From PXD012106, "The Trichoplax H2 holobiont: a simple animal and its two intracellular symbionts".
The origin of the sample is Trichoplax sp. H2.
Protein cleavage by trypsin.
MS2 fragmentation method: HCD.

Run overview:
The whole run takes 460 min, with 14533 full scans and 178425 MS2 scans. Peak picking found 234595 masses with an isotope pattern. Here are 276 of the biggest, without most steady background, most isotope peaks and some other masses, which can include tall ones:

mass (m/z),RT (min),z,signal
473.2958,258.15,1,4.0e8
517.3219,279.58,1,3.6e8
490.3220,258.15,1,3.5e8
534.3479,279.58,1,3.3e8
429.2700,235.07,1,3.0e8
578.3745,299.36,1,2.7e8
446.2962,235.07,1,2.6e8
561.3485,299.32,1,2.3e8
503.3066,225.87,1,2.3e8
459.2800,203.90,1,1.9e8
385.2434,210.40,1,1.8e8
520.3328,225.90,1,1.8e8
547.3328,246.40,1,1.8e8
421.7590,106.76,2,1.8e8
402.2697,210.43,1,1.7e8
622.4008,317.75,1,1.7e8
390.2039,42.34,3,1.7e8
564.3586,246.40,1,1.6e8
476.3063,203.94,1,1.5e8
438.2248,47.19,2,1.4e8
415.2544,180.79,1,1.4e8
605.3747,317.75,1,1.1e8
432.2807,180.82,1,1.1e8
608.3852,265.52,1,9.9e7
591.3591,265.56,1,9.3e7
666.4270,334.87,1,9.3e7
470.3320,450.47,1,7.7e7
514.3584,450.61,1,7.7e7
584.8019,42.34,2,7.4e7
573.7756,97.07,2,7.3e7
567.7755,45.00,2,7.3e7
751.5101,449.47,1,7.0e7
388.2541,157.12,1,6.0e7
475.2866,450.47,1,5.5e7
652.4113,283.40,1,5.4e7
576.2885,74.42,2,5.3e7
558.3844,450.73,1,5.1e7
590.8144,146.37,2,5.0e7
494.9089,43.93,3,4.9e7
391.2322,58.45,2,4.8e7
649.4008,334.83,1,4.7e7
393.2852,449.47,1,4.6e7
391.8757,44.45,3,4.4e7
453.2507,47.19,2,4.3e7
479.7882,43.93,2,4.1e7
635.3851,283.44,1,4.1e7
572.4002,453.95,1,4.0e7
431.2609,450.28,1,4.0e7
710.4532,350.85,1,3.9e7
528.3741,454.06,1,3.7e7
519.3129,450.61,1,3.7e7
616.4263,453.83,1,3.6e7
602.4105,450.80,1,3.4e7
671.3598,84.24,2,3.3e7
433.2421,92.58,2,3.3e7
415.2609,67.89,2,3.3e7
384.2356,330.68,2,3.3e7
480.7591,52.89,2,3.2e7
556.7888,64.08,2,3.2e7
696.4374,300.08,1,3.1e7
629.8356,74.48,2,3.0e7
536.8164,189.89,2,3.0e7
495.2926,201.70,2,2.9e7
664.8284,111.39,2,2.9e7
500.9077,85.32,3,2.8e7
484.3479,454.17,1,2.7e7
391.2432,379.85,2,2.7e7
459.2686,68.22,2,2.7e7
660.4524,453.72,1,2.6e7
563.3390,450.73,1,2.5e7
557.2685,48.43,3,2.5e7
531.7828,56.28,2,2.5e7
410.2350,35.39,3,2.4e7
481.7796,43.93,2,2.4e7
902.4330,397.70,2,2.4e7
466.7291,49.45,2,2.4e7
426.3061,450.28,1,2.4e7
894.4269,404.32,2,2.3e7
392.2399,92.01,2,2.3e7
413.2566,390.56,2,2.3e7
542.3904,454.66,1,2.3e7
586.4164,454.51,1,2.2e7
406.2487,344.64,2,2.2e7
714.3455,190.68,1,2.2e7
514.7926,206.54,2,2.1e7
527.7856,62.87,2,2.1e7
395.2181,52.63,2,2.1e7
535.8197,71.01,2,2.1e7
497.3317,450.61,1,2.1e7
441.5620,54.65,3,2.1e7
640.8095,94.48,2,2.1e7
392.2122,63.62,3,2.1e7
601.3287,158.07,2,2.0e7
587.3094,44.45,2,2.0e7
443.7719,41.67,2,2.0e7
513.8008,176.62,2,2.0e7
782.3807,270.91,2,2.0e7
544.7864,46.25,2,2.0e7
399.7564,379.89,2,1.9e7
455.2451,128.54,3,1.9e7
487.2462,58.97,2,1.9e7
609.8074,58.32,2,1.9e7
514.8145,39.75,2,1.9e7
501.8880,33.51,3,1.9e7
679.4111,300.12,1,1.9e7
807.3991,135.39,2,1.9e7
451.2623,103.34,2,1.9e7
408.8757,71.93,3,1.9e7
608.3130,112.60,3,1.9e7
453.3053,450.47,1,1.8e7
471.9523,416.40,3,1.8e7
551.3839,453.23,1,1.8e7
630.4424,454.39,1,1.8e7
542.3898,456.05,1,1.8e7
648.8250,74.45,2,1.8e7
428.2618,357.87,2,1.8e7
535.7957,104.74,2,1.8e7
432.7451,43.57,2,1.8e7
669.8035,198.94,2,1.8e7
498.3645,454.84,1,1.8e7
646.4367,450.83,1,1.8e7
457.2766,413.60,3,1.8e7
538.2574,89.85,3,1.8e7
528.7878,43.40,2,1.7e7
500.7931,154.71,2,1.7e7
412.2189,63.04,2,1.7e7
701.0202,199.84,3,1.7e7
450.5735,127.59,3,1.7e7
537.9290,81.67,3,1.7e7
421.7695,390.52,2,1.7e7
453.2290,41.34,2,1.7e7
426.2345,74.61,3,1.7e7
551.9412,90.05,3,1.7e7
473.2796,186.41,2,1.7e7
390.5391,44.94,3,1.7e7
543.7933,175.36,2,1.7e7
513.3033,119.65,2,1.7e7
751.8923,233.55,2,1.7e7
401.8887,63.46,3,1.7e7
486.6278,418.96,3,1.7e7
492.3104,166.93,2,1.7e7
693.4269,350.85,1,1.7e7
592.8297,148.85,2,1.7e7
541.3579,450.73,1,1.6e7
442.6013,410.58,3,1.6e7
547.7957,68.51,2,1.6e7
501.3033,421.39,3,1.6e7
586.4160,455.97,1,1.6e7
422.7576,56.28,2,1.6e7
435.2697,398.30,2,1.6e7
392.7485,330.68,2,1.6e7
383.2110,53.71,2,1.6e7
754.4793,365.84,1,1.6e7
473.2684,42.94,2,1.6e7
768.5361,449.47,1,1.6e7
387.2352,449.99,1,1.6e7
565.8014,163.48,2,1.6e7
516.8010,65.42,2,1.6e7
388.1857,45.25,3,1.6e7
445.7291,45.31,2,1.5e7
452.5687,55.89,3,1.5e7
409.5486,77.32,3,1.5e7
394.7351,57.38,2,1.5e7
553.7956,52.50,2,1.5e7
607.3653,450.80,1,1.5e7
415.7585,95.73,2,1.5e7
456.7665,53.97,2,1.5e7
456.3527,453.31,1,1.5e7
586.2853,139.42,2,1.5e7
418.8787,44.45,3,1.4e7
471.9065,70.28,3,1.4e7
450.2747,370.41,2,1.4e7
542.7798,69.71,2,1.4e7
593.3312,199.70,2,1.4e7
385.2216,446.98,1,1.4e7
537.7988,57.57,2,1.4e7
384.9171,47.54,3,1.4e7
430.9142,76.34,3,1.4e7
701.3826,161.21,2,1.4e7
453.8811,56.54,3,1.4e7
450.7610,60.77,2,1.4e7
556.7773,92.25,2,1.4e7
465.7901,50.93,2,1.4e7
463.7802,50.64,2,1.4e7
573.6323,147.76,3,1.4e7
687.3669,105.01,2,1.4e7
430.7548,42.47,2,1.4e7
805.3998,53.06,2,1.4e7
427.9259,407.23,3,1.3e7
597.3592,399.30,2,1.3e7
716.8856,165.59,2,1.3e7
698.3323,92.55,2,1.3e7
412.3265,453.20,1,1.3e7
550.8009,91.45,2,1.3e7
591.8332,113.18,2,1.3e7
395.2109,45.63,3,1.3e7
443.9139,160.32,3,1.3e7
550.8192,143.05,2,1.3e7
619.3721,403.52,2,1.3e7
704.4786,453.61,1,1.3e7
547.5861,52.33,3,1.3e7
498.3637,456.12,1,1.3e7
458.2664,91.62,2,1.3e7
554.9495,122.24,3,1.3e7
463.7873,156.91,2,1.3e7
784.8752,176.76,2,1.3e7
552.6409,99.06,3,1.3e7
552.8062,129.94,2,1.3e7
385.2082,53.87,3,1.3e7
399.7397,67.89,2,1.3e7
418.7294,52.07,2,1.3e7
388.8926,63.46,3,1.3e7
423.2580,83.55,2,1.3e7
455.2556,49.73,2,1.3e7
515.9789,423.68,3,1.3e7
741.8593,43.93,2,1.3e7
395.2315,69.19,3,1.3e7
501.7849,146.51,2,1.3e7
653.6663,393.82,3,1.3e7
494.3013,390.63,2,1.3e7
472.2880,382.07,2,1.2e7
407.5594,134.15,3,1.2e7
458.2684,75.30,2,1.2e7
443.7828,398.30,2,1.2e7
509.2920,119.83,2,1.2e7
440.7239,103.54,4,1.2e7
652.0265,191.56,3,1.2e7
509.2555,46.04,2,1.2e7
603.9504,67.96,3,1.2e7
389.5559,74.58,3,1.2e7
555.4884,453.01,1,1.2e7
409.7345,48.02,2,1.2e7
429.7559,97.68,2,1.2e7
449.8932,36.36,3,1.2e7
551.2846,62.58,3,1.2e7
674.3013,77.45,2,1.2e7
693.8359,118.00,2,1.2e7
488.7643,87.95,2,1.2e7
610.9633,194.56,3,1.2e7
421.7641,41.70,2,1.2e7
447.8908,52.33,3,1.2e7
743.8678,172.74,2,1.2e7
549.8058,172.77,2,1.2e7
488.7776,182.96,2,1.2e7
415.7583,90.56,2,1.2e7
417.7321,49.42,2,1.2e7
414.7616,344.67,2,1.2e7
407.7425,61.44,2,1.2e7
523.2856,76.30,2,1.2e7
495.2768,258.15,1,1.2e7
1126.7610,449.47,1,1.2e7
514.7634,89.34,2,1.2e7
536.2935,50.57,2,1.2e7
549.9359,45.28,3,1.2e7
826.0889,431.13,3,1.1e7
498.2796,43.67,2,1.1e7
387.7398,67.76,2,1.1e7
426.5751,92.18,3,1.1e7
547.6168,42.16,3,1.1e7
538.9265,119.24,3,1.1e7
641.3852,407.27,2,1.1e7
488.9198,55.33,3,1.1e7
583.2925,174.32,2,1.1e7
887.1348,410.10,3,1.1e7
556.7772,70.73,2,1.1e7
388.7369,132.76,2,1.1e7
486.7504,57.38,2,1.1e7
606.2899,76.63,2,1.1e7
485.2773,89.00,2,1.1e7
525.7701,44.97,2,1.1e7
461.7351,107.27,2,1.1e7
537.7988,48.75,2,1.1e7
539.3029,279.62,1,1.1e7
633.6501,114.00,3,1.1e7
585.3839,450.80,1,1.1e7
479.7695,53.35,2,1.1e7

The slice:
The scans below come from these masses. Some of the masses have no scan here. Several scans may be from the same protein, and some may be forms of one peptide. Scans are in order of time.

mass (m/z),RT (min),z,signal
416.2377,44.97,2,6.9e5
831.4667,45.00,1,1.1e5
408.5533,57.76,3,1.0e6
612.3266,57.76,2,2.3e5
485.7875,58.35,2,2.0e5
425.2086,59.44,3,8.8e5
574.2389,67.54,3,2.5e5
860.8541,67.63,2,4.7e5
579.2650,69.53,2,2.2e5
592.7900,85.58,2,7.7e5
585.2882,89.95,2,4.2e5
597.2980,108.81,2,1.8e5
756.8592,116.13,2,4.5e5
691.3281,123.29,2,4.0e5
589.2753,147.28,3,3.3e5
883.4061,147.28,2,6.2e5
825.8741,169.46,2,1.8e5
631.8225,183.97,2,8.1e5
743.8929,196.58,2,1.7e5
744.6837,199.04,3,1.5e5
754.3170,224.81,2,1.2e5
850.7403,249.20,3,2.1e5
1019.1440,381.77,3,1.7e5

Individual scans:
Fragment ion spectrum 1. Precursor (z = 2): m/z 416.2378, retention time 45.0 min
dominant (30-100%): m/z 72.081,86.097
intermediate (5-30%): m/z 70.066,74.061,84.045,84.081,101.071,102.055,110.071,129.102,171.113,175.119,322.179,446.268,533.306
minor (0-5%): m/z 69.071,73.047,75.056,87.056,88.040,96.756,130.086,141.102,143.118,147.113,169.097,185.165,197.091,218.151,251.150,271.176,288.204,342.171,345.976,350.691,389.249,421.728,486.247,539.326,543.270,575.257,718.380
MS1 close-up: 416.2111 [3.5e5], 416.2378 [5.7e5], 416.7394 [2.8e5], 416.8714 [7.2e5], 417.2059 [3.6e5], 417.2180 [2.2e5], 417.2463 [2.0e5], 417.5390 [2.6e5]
Best candidate: IGQSGTIR
Reliability: 99%
From: Cubilin (TRIADDRAFT_53561, B3RPJ1, Trichoplax adhaerens)
Ions assigned: 175.119 is y(1); 288.204 is y(2); 389.249 is y(3); 446.268 is y(4); 533.306 is y(5); 718.380 is y(7); 171.113 is b(2); 322.179 is y(6)-H2O(2+); 350.691 is y(7)-H2O(2+); 143.118 is a(2); 271.176 is a(3); 74.061 is imm. T; 84.045 is imm. Q-NH3; 86.097 is imm. L/I; 101.071 is imm. Q

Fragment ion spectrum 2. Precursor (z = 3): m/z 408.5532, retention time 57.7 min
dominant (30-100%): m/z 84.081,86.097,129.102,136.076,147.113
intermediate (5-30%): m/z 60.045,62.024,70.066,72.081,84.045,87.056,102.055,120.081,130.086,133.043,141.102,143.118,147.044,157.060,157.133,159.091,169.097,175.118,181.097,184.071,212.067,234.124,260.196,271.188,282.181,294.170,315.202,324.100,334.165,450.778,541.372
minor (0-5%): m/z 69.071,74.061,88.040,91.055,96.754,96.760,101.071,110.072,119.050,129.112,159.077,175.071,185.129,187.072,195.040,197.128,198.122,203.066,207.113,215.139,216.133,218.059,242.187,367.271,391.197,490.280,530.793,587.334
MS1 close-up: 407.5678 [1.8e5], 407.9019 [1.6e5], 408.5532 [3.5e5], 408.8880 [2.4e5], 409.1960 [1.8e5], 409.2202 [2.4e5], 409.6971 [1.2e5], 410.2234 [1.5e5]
Best candidate: YC(cam)GSSKPALIK
Reliability: 95%
From: Cubilin (TRIADDRAFT_53561, B3RPJ1, Trichoplax adhaerens)
Ions assigned: 147.113 is y(1); 74.061 is y(1)(2+); 260.196 is y(2); 541.372 is y(5); 271.188 is y(5)(2+); 450.778 is y(9)(2+); 530.793 is y(10)(2+); 324.100 is b(2); 129.102 is y(1)-H2O; 130.086 is y(1)-NH3; 242.187 is y(2)-H2O; 141.102 is int. PA-CO; 157.060 is int. SS-H2O; 157.133 is int. AL-CO; 169.097 is int. PA; 175.071 is int. SS; 185.129 is int. AL; 198.122 is int. SK-H2O; 216.133 is int. SK; 218.059 is int. C(cam)G; 282.181 is int. PAL; 60.045 is imm. S; 70.066 is imm. P; 84.081 is imm. K-NH3; 86.097 is imm. L/I; 133.043 is imm. C(cam); 136.076 is imm. Y

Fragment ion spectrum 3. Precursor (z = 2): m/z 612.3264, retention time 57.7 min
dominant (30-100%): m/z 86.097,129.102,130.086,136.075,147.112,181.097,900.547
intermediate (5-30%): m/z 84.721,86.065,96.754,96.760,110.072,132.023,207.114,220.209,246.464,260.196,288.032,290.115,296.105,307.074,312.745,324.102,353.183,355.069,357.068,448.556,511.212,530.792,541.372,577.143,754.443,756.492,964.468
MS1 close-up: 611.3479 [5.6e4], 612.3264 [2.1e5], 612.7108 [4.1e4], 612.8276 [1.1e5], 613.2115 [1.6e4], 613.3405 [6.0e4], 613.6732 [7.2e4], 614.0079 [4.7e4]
Same neutral mass as scan 2, at another charge and at about the same time. Recurring here: scan 2's b(2), y(1), y(2), y(5) and y(10)(2+).
Best candidate: YC(cam)GSSKPALIK
Reliability: 99%
From: Cubilin (TRIADDRAFT_53561, B3RPJ1, Trichoplax adhaerens)
Ions assigned: 147.112 is y(1); 260.196 is y(2); 541.372 is y(5); 756.492 is y(7); 900.547 is y(9); 530.792 is y(10)(2+); 324.102 is b(2); 964.468 is b(9); 129.102 is y(1)-H2O; 130.086 is y(1)-NH3; 296.105 is a(2); 86.097 is imm. L/I; 136.075 is imm. Y

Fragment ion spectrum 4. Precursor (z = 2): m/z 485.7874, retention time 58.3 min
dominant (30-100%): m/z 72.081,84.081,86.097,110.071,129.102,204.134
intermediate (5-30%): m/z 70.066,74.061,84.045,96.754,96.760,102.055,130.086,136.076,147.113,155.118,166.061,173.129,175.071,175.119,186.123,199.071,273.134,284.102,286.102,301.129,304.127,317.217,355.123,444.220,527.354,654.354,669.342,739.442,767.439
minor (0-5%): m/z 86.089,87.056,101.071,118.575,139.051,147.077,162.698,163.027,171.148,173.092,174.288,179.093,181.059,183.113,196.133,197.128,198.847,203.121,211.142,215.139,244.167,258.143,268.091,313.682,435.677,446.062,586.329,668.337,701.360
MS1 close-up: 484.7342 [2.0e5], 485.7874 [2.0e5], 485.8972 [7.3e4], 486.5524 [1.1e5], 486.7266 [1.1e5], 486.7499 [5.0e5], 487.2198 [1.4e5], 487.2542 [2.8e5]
Best candidate: TARDPLLGK
Reliability: 99%
From: Cubilin (TRIADDRAFT_53561, B3RPJ1, Trichoplax adhaerens)
Ions assigned: 147.113 is y(1); 204.134 is y(2); 317.217 is y(3); 527.354 is y(5); 173.092 is b(2); 444.220 is b(4); 654.354 is b(6); 767.439 is b(7); 129.102 is y(1)-H2O; 130.086 is y(1)-NH3; 186.123 is y(2)-H2O; 74.061 is a(1); 739.442 is a(7); 70.066 is imm. P; 84.081 is imm. K-NH3; 86.097 is imm. L/I

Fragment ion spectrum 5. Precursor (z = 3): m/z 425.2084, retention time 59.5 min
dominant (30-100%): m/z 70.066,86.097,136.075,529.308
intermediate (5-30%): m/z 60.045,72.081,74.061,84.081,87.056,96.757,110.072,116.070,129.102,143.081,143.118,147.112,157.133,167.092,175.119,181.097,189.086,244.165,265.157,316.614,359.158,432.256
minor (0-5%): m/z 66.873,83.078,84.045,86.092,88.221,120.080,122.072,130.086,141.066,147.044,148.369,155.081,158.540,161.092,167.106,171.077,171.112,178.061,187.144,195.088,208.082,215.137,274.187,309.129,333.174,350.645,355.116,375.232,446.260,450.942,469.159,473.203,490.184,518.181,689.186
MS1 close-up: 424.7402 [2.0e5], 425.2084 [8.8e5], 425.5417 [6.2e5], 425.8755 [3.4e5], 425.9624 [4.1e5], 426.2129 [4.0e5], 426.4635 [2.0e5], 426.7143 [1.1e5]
Best candidate: YC(cam)GHNLPGTVR
Reliability: 99%
From: Cubilin (TRIADDRAFT_53561, B3RPJ1, Trichoplax adhaerens)
Ions assigned: 175.119 is y(1); 274.187 is y(2); 375.232 is y(3); 432.256 is y(4); 529.308 is y(5); 265.157 is y(5)(2+); 518.181 is b(4); 316.614 is b(5)(2+); 490.184 is a(4); 155.081 is int. PG; 167.092 is int. GH-CO; 195.088 is int. GH; 309.129 is int. GHN; 355.116 is int. C(cam)GH; 469.159 is int. C(cam)GHN; 70.066 is imm. P; 72.081 is imm. V; 74.061 is imm. T; 86.097 is imm. L/I; 87.056 is imm. N; 110.072 is imm. H; 136.075 is imm. Y

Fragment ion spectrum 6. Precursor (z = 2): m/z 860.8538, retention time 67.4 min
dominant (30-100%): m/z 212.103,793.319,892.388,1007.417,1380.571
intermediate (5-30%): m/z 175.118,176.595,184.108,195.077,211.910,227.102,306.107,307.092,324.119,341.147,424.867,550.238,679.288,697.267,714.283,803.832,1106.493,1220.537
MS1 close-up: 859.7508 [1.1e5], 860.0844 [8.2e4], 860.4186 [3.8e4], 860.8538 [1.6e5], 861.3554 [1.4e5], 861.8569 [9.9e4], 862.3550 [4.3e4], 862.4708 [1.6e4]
Best candidate: NPEC(cam)NVDVNEC(cam)NTR
Reliability: 99%
From: Cubilin (TRIADDRAFT_53561, B3RPJ1, Trichoplax adhaerens)
Ions assigned: 175.118 is y(1); 550.238 is y(4); 679.288 is y(5); 793.319 is y(6); 892.388 is y(7); 1007.417 is y(8); 1106.493 is y(9); 1220.537 is y(10); 1380.571 is y(11); 803.832 is y(13)(2+); 212.103 is b(2); 341.147 is b(3); 714.283 is b(6); 195.077 is b(2)-NH3; 324.119 is b(3)-NH3; 697.267 is b(6)-NH3; 184.108 is a(2); 227.102 is int. PE

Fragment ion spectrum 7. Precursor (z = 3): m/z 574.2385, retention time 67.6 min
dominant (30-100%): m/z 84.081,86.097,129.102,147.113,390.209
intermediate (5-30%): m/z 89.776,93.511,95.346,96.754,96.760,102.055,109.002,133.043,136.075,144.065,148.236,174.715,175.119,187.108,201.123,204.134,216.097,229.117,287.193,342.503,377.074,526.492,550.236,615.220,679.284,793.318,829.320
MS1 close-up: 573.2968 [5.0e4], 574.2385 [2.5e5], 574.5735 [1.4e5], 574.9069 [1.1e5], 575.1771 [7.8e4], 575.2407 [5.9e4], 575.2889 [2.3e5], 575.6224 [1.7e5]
The same neutral mass as scan 6, at another charge and at about the same time. Shared peaks include that scan's y(1), y(4), y(5) and y(6).
Best candidate: NPEC(cam)NVDVNEC(cam)NTR
Reliability: 99%
From: Cubilin (TRIADDRAFT_53561, B3RPJ1, Trichoplax adhaerens)
Ions assigned: 175.119 is y(1); 390.209 is y(3); 550.236 is y(4); 679.284 is y(5); 793.318 is y(6); 615.220 is b(5); 829.320 is b(7); 102.055 is imm. E; 133.043 is imm. C(cam)

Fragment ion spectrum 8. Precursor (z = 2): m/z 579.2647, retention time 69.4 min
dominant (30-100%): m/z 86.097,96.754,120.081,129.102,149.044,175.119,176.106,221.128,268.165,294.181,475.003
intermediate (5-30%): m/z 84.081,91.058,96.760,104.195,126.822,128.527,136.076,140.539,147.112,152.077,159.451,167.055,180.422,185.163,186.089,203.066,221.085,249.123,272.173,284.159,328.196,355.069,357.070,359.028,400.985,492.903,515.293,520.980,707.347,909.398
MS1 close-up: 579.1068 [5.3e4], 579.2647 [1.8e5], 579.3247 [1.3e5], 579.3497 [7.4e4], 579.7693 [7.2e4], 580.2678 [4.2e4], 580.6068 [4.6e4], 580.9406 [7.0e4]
Best candidate: FTSDANYSPR
Reliability: 90%
From: Cubilin (TRIADDRAFT_53561, B3RPJ1, Trichoplax adhaerens)
Ions assigned: 175.119 is y(1); 272.173 is y(2); 707.347 is y(6); 909.398 is y(8); 249.123 is b(2); 221.128 is a(2); 120.081 is imm. F; 136.076 is imm. Y

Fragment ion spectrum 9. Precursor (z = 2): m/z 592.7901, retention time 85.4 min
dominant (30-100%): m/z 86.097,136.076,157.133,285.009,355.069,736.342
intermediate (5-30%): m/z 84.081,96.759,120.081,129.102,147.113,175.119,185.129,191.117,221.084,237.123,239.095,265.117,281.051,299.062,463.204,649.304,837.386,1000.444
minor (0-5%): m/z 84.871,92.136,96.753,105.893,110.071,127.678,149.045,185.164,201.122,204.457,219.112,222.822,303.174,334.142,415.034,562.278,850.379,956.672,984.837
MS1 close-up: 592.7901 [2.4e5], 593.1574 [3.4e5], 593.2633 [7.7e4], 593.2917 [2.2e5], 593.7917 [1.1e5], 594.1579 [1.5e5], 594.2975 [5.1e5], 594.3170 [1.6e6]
Best candidate: LAYTSSVC(cam)GAR
Reliability: 99%
From: Cubilin (TRIADDRAFT_53561, B3RPJ1, Trichoplax adhaerens)
Ions assigned: 175.119 is y(1); 303.174 is y(3); 463.204 is y(4); 562.278 is y(5); 649.304 is y(6); 736.342 is y(7); 837.386 is y(8); 1000.444 is y(9); 185.129 is b(2); 157.133 is a(2); 237.123 is int. YT-CO; 265.117 is int. YT; 86.097 is imm. L/I; 136.076 is imm. Y

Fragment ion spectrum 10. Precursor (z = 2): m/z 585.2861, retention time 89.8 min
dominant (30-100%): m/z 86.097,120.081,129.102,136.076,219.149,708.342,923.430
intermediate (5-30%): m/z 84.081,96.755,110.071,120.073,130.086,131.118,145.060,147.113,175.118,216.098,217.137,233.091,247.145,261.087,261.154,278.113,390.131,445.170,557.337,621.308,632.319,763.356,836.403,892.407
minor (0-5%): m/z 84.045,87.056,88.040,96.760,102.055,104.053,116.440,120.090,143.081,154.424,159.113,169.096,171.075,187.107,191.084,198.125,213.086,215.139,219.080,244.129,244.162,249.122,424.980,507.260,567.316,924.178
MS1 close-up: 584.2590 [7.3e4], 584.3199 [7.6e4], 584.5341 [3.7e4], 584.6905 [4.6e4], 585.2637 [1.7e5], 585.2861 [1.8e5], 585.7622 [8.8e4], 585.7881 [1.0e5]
Best candidate: FVSGASGGGAGFR
Reliability: 95%
From: Cubilin (TRIADDRAFT_53561, B3RPJ1, Trichoplax adhaerens)
Ions assigned: 175.118 is y(1); 507.260 is y(5); 621.308 is y(7); 708.342 is y(8); 836.403 is y(10); 923.430 is y(11); 247.145 is b(2); 219.149 is a(2); 216.098 is int. SGA; 244.129 is int. VSG; 120.081 is imm. F

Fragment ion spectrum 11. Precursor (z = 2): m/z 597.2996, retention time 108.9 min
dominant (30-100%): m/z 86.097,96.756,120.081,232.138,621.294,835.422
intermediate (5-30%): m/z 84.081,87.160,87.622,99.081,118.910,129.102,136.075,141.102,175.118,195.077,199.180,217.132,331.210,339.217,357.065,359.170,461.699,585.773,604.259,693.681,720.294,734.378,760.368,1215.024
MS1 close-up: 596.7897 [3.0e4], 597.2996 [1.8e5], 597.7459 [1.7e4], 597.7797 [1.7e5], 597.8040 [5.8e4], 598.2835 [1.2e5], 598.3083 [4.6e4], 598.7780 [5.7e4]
Best candidate: NPFTITSSGNR
Reliability: 90%
From: Cubilin (TRIADDRAFT_53561, B3RPJ1, Trichoplax adhaerens)
Ions assigned: 175.118 is y(1); 621.294 is y(6); 734.378 is y(7); 835.422 is y(8); 359.170 is b(3); 195.077 is b(2)-NH3; 86.097 is imm. L/I; 120.081 is imm. F

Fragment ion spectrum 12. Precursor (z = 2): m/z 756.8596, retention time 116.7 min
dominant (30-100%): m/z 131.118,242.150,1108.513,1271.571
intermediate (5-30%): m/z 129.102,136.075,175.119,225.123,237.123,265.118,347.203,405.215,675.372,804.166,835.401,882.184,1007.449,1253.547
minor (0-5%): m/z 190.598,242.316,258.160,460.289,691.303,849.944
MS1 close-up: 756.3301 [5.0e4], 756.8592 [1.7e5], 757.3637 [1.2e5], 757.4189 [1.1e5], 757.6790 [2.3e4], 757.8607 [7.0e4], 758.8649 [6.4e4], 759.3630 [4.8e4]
Best candidate: LQYTGDC(cam)GGTLTAR
Reliability: 99%
From: Cubilin (TRIADDRAFT_53561, B3RPJ1, Trichoplax adhaerens)
Ions assigned: 175.119 is y(1); 347.203 is y(3); 460.289 is y(4); 675.372 is y(7); 835.401 is y(8); 1007.449 is y(10); 1108.513 is y(11); 1271.571 is y(12); 242.150 is b(2); 405.215 is b(3); 1253.547 is y(12)-H2O; 691.303 is y(13)-H2O(2+); 225.123 is b(2)-NH3; 237.123 is int. YT-CO; 265.118 is int. YT; 136.075 is imm. Y

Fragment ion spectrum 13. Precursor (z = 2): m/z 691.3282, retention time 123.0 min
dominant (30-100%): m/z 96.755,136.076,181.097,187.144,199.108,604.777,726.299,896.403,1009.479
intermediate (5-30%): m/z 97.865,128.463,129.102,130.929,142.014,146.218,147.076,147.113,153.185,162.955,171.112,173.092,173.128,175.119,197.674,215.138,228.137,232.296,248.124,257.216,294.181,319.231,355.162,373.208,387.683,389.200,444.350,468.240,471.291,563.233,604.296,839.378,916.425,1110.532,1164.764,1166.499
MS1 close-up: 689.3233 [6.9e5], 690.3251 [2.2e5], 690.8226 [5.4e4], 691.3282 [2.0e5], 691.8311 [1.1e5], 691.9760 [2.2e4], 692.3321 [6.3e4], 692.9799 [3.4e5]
Best candidate: SSPTLGIYC(cam)NNR
Reliability: 99%
From: Cubilin (TRIADDRAFT_53561, B3RPJ1, Trichoplax adhaerens)
Ions assigned: 175.119 is y(1); 563.233 is y(4); 726.299 is y(5); 839.378 is y(6); 896.403 is y(7); 1009.479 is y(8); 1110.532 is y(9); 604.296 is y(10)(2+); 355.162 is b(4)-H2O; 468.240 is b(5)-H2O; 147.076 is a(2); 171.112 is int. LG; 181.097 is int. PT-H2O; 187.144 is int. TL-CO; 199.108 is int. PT; 215.138 is int. TL; 136.076 is imm. Y

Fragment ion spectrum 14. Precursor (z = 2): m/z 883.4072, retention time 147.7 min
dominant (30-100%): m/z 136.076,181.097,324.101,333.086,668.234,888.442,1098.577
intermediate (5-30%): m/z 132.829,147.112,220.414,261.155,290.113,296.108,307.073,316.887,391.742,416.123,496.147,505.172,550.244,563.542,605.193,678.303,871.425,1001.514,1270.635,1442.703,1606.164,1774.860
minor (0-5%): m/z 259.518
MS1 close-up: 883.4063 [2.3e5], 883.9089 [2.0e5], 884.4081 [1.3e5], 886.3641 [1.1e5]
Best candidate: YC(cam)GDTAPLPIQSSDNK
Reliability: 99%
From: Cubilin (TRIADDRAFT_53561, B3RPJ1, Trichoplax adhaerens)
Ions assigned: 147.112 is y(1); 261.155 is y(2); 550.244 is y(5); 678.303 is y(6); 888.442 is y(8); 1001.514 is y(9); 1098.577 is y(10); 1442.703 is y(14); 324.101 is b(2); 496.147 is b(4); 668.234 is b(6); 296.108 is a(2); 333.086 is int. C(cam)GD; 136.076 is imm. Y

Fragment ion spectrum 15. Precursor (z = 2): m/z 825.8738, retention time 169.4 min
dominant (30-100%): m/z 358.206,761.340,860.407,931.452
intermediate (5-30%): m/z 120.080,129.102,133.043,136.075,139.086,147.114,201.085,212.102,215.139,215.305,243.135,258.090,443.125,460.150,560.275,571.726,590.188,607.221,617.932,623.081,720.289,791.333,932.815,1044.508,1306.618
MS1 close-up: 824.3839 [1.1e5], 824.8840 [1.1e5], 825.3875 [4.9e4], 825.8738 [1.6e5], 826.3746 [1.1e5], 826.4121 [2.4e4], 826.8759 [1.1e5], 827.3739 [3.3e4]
Best candidate: C(cam)PSDFLAVGSGSDPNK
Reliability: 99%
From: Cubilin (TRIADDRAFT_53561, B3RPJ1, Trichoplax adhaerens)
Ions assigned: 147.114 is y(1); 358.206 is y(3); 560.275 is y(5); 761.340 is y(8); 860.407 is y(9); 931.452 is y(10); 1306.618 is y(13); 258.090 is b(2); 460.150 is b(4); 607.221 is b(5); 720.289 is b(6); 791.333 is b(7); 129.102 is y(1)-H2O; 133.043 is a(1); 212.102 is int. PN; 120.080 is imm. F

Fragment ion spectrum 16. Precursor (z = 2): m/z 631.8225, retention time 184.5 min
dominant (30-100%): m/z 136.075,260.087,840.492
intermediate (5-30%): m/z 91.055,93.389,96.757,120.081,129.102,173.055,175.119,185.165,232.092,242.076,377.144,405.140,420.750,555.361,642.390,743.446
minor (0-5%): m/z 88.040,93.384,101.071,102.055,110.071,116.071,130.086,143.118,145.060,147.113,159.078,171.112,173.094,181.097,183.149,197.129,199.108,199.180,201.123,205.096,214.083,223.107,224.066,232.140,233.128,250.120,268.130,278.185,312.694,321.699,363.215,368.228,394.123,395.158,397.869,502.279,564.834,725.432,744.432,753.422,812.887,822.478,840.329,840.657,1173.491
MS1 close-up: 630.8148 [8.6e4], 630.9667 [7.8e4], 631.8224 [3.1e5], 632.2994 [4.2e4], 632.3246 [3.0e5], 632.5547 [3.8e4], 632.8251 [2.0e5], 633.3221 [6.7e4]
Best candidate: DGSYPTSPLLGR
Reliability: 99%
From: Cubilin (TRIADDRAFT_53561, B3RPJ1, Trichoplax adhaerens)
Ions assigned: 175.119 is y(1); 232.140 is y(2); 555.361 is y(5); 642.390 is y(6); 321.699 is y(6)(2+); 743.446 is y(7); 840.492 is y(8); 420.750 is y(8)(2+); 502.279 is y(9)(2+); 173.055 is b(2); 260.087 is b(3); 312.694 is y(6)-H2O(2+); 725.432 is y(7)-H2O; 363.215 is y(7)-H2O(2+); 822.478 is y(8)-H2O; 242.076 is b(3)-H2O; 405.140 is b(4)-H2O; 88.040 is a(1); 145.060 is a(2); 232.092 is a(3); 143.118 is int. LG-CO; 171.112 is int. LG; 181.097 is int. PT-H2O; 199.108 is int. PT; 136.075 is imm. Y

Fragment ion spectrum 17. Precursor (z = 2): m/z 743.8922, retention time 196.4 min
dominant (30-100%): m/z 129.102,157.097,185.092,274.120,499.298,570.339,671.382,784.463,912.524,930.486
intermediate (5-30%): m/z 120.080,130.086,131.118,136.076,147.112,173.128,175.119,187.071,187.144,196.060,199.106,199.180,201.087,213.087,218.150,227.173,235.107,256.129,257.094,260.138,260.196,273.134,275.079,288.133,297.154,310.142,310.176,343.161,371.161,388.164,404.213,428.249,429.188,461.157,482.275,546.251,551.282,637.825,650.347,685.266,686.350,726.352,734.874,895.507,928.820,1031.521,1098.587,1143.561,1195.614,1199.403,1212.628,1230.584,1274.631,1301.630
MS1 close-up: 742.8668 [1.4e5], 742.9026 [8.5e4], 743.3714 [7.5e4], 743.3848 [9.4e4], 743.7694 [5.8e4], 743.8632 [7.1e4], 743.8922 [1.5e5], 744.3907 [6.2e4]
Best candidate: LC(cam)NWQITAPAGVR as its M+1 isotope
Reliability: 90%
From: Cubilin (TRIADDRAFT_53561, B3RPJ1, Trichoplax adhaerens)
Ions assigned: 175.119 is y(1); 499.298 is y(5); 570.339 is y(6); 671.382 is y(7); 784.463 is y(8); 912.524 is y(9); 1098.587 is y(10); 1212.628 is y(11); 274.120 is b(2); 388.164 is b(3); 482.275 is y(5)-NH3; 895.507 is y(9)-NH3; 1195.614 is y(11)-NH3; 685.266 is b(5)-NH3; 734.874 is p-NH3(2+); 297.154 is int. APAG; 429.188 is int. NWQ; 461.157 is int. C(cam)NW

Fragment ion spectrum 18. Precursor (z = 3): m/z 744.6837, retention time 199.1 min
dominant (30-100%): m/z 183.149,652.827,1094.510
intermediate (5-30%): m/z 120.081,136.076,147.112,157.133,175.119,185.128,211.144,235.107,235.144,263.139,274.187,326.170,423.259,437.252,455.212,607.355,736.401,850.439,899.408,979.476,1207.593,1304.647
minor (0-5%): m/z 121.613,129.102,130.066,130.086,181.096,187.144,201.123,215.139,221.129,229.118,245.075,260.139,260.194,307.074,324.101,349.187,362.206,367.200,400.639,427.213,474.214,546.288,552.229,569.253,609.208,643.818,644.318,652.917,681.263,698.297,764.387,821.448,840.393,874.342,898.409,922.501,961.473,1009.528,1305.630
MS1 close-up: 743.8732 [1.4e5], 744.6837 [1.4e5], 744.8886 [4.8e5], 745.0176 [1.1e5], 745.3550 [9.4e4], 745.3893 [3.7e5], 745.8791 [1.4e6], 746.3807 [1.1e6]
Best candidate: YC(cam)GNNPPATFTSTGNNLYIK
Reliability: 90%
From: Cubilin (TRIADDRAFT_53561, B3RPJ1, Trichoplax adhaerens)
Ions assigned: 147.112 is y(1); 260.194 is y(2); 423.259 is y(3); 821.448 is y(7); 922.501 is y(8); 1009.528 is y(9); 324.101 is b(2); 609.208 is b(5); 874.342 is b(8); 129.102 is y(1)-H2O; 130.086 is y(1)-NH3; 120.081 is imm. F; 136.076 is imm. Y

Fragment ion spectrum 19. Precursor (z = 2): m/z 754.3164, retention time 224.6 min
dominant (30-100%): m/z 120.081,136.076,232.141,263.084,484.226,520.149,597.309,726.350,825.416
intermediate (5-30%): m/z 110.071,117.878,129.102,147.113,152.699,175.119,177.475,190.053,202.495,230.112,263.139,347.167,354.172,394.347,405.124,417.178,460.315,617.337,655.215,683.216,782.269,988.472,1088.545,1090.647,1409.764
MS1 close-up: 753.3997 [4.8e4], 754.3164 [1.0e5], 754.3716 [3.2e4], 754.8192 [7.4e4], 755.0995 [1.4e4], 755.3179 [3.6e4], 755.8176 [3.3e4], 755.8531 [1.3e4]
Best candidate: C(cam)FN(-nh3)DYVEIHDGR
Reliability: 75%
From: Cubilin (TRIADDRAFT_53561, B3RPJ1, Trichoplax adhaerens), if the peptide is right
Ions assigned: 175.119 is y(1); 232.141 is y(2); 347.167 is y(3); 484.226 is y(4); 597.309 is y(5); 726.350 is y(6); 825.416 is y(7); 988.472 is y(8); 405.124 is b(3); 520.149 is b(4); 683.216 is b(5); 782.269 is b(6); 655.215 is a(5); 263.139 is int. YV; 110.071 is imm. H; 120.081 is imm. F; 136.076 is imm. Y

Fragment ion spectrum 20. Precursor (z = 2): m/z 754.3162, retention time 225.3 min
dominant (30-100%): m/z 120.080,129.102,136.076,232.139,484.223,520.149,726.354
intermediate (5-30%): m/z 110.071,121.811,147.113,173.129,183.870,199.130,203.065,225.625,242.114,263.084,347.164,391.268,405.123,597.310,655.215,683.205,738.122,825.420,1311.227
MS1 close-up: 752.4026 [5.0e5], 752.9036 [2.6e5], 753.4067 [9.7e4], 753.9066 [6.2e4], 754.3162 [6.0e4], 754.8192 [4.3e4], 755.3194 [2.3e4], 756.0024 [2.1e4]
Best candidate: C(cam)FN(-nh3)DYVEIHDGR
Reliability: 75%
From: Cubilin (TRIADDRAFT_53561, B3RPJ1, Trichoplax adhaerens), if the peptide is right
Ions assigned: 232.139 is y(2); 347.164 is y(3); 484.223 is y(4); 597.310 is y(5); 726.354 is y(6); 825.420 is y(7); 405.123 is b(3); 520.149 is b(4); 683.205 is b(5); 655.215 is a(5); 110.071 is imm. H; 120.080 is imm. F; 136.076 is imm. Y

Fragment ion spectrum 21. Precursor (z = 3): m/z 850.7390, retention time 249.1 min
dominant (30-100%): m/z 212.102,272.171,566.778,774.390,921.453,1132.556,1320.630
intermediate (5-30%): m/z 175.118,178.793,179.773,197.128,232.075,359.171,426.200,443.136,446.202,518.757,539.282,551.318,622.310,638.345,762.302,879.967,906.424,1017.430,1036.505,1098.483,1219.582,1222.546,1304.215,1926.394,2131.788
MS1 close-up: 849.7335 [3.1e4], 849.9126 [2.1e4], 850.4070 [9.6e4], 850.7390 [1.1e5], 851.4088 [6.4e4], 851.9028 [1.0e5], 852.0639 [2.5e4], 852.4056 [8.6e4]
Best candidate: AC(cam)GGDLTSPTGVITSPNFPNQYPR as its M+1 isotope
Reliability: 90%
From: Cubilin (TRIADDRAFT_53561, B3RPJ1, Trichoplax adhaerens)
Ions assigned: 175.118 is y(1); 272.171 is y(2); 774.390 is y(6); 921.453 is y(7); 1132.556 is y(9); 566.778 is y(9)(2+); 1219.582 is y(10); 1320.630 is y(11); 232.075 is b(2); 762.302 is b(8); 1017.430 is b(11); 443.136 is b(5)-H2O; 1098.483 is b(12)-H2O; 212.102 is int. PN; 359.171 is int. PNF; 446.202 is int. SPNF

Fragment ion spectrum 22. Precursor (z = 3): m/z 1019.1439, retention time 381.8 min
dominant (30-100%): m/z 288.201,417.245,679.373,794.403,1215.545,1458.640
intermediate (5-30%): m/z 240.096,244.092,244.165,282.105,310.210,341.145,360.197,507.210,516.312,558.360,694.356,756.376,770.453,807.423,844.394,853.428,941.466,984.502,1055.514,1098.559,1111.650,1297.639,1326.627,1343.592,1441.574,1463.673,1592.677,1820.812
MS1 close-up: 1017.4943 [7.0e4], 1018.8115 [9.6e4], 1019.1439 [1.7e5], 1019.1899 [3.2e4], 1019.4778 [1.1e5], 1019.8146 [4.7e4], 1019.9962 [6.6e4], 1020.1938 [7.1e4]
Best candidate: ITLNWQNIDIEQQDQC(cam)NFDYVELR as its M+1 isotope
Reliability: 65%
Could also be: ITLNWQNIDIEQ(deam)QDQC(cam)NFDYVELR, probability 10%; ITLNWQNIDIEQQ(deam)DQC(cam)NFDYVELR, probability 5%
The extra dalton could be deamidation or an isotope peak.
From: Cubilin (TRIADDRAFT_53561, B3RPJ1, Trichoplax adhaerens), if the peptide is right
Ions assigned for the leading candidate: 288.201 is y(2); 417.245 is y(3); 516.312 is y(4); 679.373 is y(5); 794.403 is y(6); 941.466 is y(7); 1055.514 is y(8); 1215.545 is y(9); 1343.592 is y(10); 1458.640 is y(11); 1098.559 is b(9); 310.210 is b(3)-H2O; 853.428 is b(7)-NH3; 244.092 is int. QD; 507.210 is int. DYVE

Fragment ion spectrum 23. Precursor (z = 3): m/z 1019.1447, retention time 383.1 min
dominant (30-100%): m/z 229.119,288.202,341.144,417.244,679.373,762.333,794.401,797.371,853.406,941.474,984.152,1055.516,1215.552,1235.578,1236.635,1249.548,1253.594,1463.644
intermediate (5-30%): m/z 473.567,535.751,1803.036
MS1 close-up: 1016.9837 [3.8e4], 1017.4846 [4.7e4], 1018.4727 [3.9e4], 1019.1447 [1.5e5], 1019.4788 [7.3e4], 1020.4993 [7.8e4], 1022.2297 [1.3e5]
Best candidate: ITLNWQNIDIEQQDQC(cam)NFDYVELR as its M+1 isotope
Reliability: 55%
Could also be: ITLN(deam)WQNIDIEQQDQC(cam)NFDYVELR, probability 10%; ITLNWQN(deam)IDIEQQDQC(cam)NFDYVELR, probability 10%; ITLNWQNIDIEQQ(deam)DQC(cam)NFDYVELR, probability 5%
The extra dalton could be deamidation or an isotope peak.
From: Cubilin (TRIADDRAFT_53561, B3RPJ1, Trichoplax adhaerens), if the peptide is right
Ions assigned for the leading candidate: 288.202 is y(2); 417.244 is y(3); 679.373 is y(5); 794.401 is y(6); 941.474 is y(7); 1055.516 is y(8); 1215.552 is y(9); 853.406 is b(7)-NH3; 229.119 is int. ID

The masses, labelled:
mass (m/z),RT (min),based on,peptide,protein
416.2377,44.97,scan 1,IGQSGTIR,Cubilin (B3RPJ1)
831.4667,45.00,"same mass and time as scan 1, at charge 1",IGQSGTIR,Cubilin (B3RPJ1)
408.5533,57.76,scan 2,YC(cam)GSSKPALIK,Cubilin (B3RPJ1)
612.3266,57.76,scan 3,YC(cam)GSSKPALIK,Cubilin (B3RPJ1)
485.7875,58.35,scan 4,TARDPLLGK,Cubilin (B3RPJ1)
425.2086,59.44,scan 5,YC(cam)GHNLPGTVR,Cubilin (B3RPJ1)
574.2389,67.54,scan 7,NPEC(cam)NVDVNEC(cam)NTR,Cubilin (B3RPJ1)
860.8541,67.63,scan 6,NPEC(cam)NVDVNEC(cam)NTR,Cubilin (B3RPJ1)
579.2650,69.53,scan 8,FTSDANYSPR,Cubilin (B3RPJ1)
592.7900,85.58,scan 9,LAYTSSVC(cam)GAR,Cubilin (B3RPJ1)
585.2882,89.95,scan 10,FVSGASGGGAGFR,Cubilin (B3RPJ1)
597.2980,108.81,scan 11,NPFTITSSGNR,Cubilin (B3RPJ1)
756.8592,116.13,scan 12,LQYTGDC(cam)GGTLTAR,Cubilin (B3RPJ1)
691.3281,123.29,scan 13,SSPTLGIYC(cam)NNR,Cubilin (B3RPJ1)
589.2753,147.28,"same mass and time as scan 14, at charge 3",YC(cam)GDTAPLPIQSSDNK,Cubilin (B3RPJ1)
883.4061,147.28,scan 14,YC(cam)GDTAPLPIQSSDNK,Cubilin (B3RPJ1)
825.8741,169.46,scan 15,C(cam)PSDFLAVGSGSDPNK,Cubilin (B3RPJ1)
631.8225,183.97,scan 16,DGSYPTSPLLGR,Cubilin (B3RPJ1)
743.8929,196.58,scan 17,LC(cam)NWQITAPAGVR as its M+1 isotope,Cubilin (B3RPJ1)
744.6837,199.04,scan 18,YC(cam)GNNPPATFTSTGNNLYIK,Cubilin (B3RPJ1)
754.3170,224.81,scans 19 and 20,C(cam)FN(-nh3)DYVEIHDGR (uncertain),"Cubilin (B3RPJ1), if the peptide is right"
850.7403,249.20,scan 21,AC(cam)GGDLTSPTGVITSPNFPNQYPR as its M+1 isotope,Cubilin (B3RPJ1)
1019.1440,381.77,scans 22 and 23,ITLNWQNIDIEQQDQC(cam)NFDYVELR as its M+1 isotope (uncertain),"Cubilin (B3RPJ1), if the peptide is right"

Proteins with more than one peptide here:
- Scans 1, 2, 3, 4, 5, 6, 7, 8, 9, 10, 11, 12, 13, 14, 15, 16, 17, 18 and 21: 17 peptides of Cubilin (TRIADDRAFT_53561, B3RPJ1, Trichoplax adhaerens). These scans cover residues 235-248, 765-784, 898-907, 1041-1064, 1219-1241, 1264-1277, 1325-1340, 1383-1393, 1455-1477, 1577-1587, 1871-1883, 2155-2170, 2175-2187, 2264-2272 and 2317-2324 of its 3339 residues. Scans 19, 20, 22 and 23 may belong here too.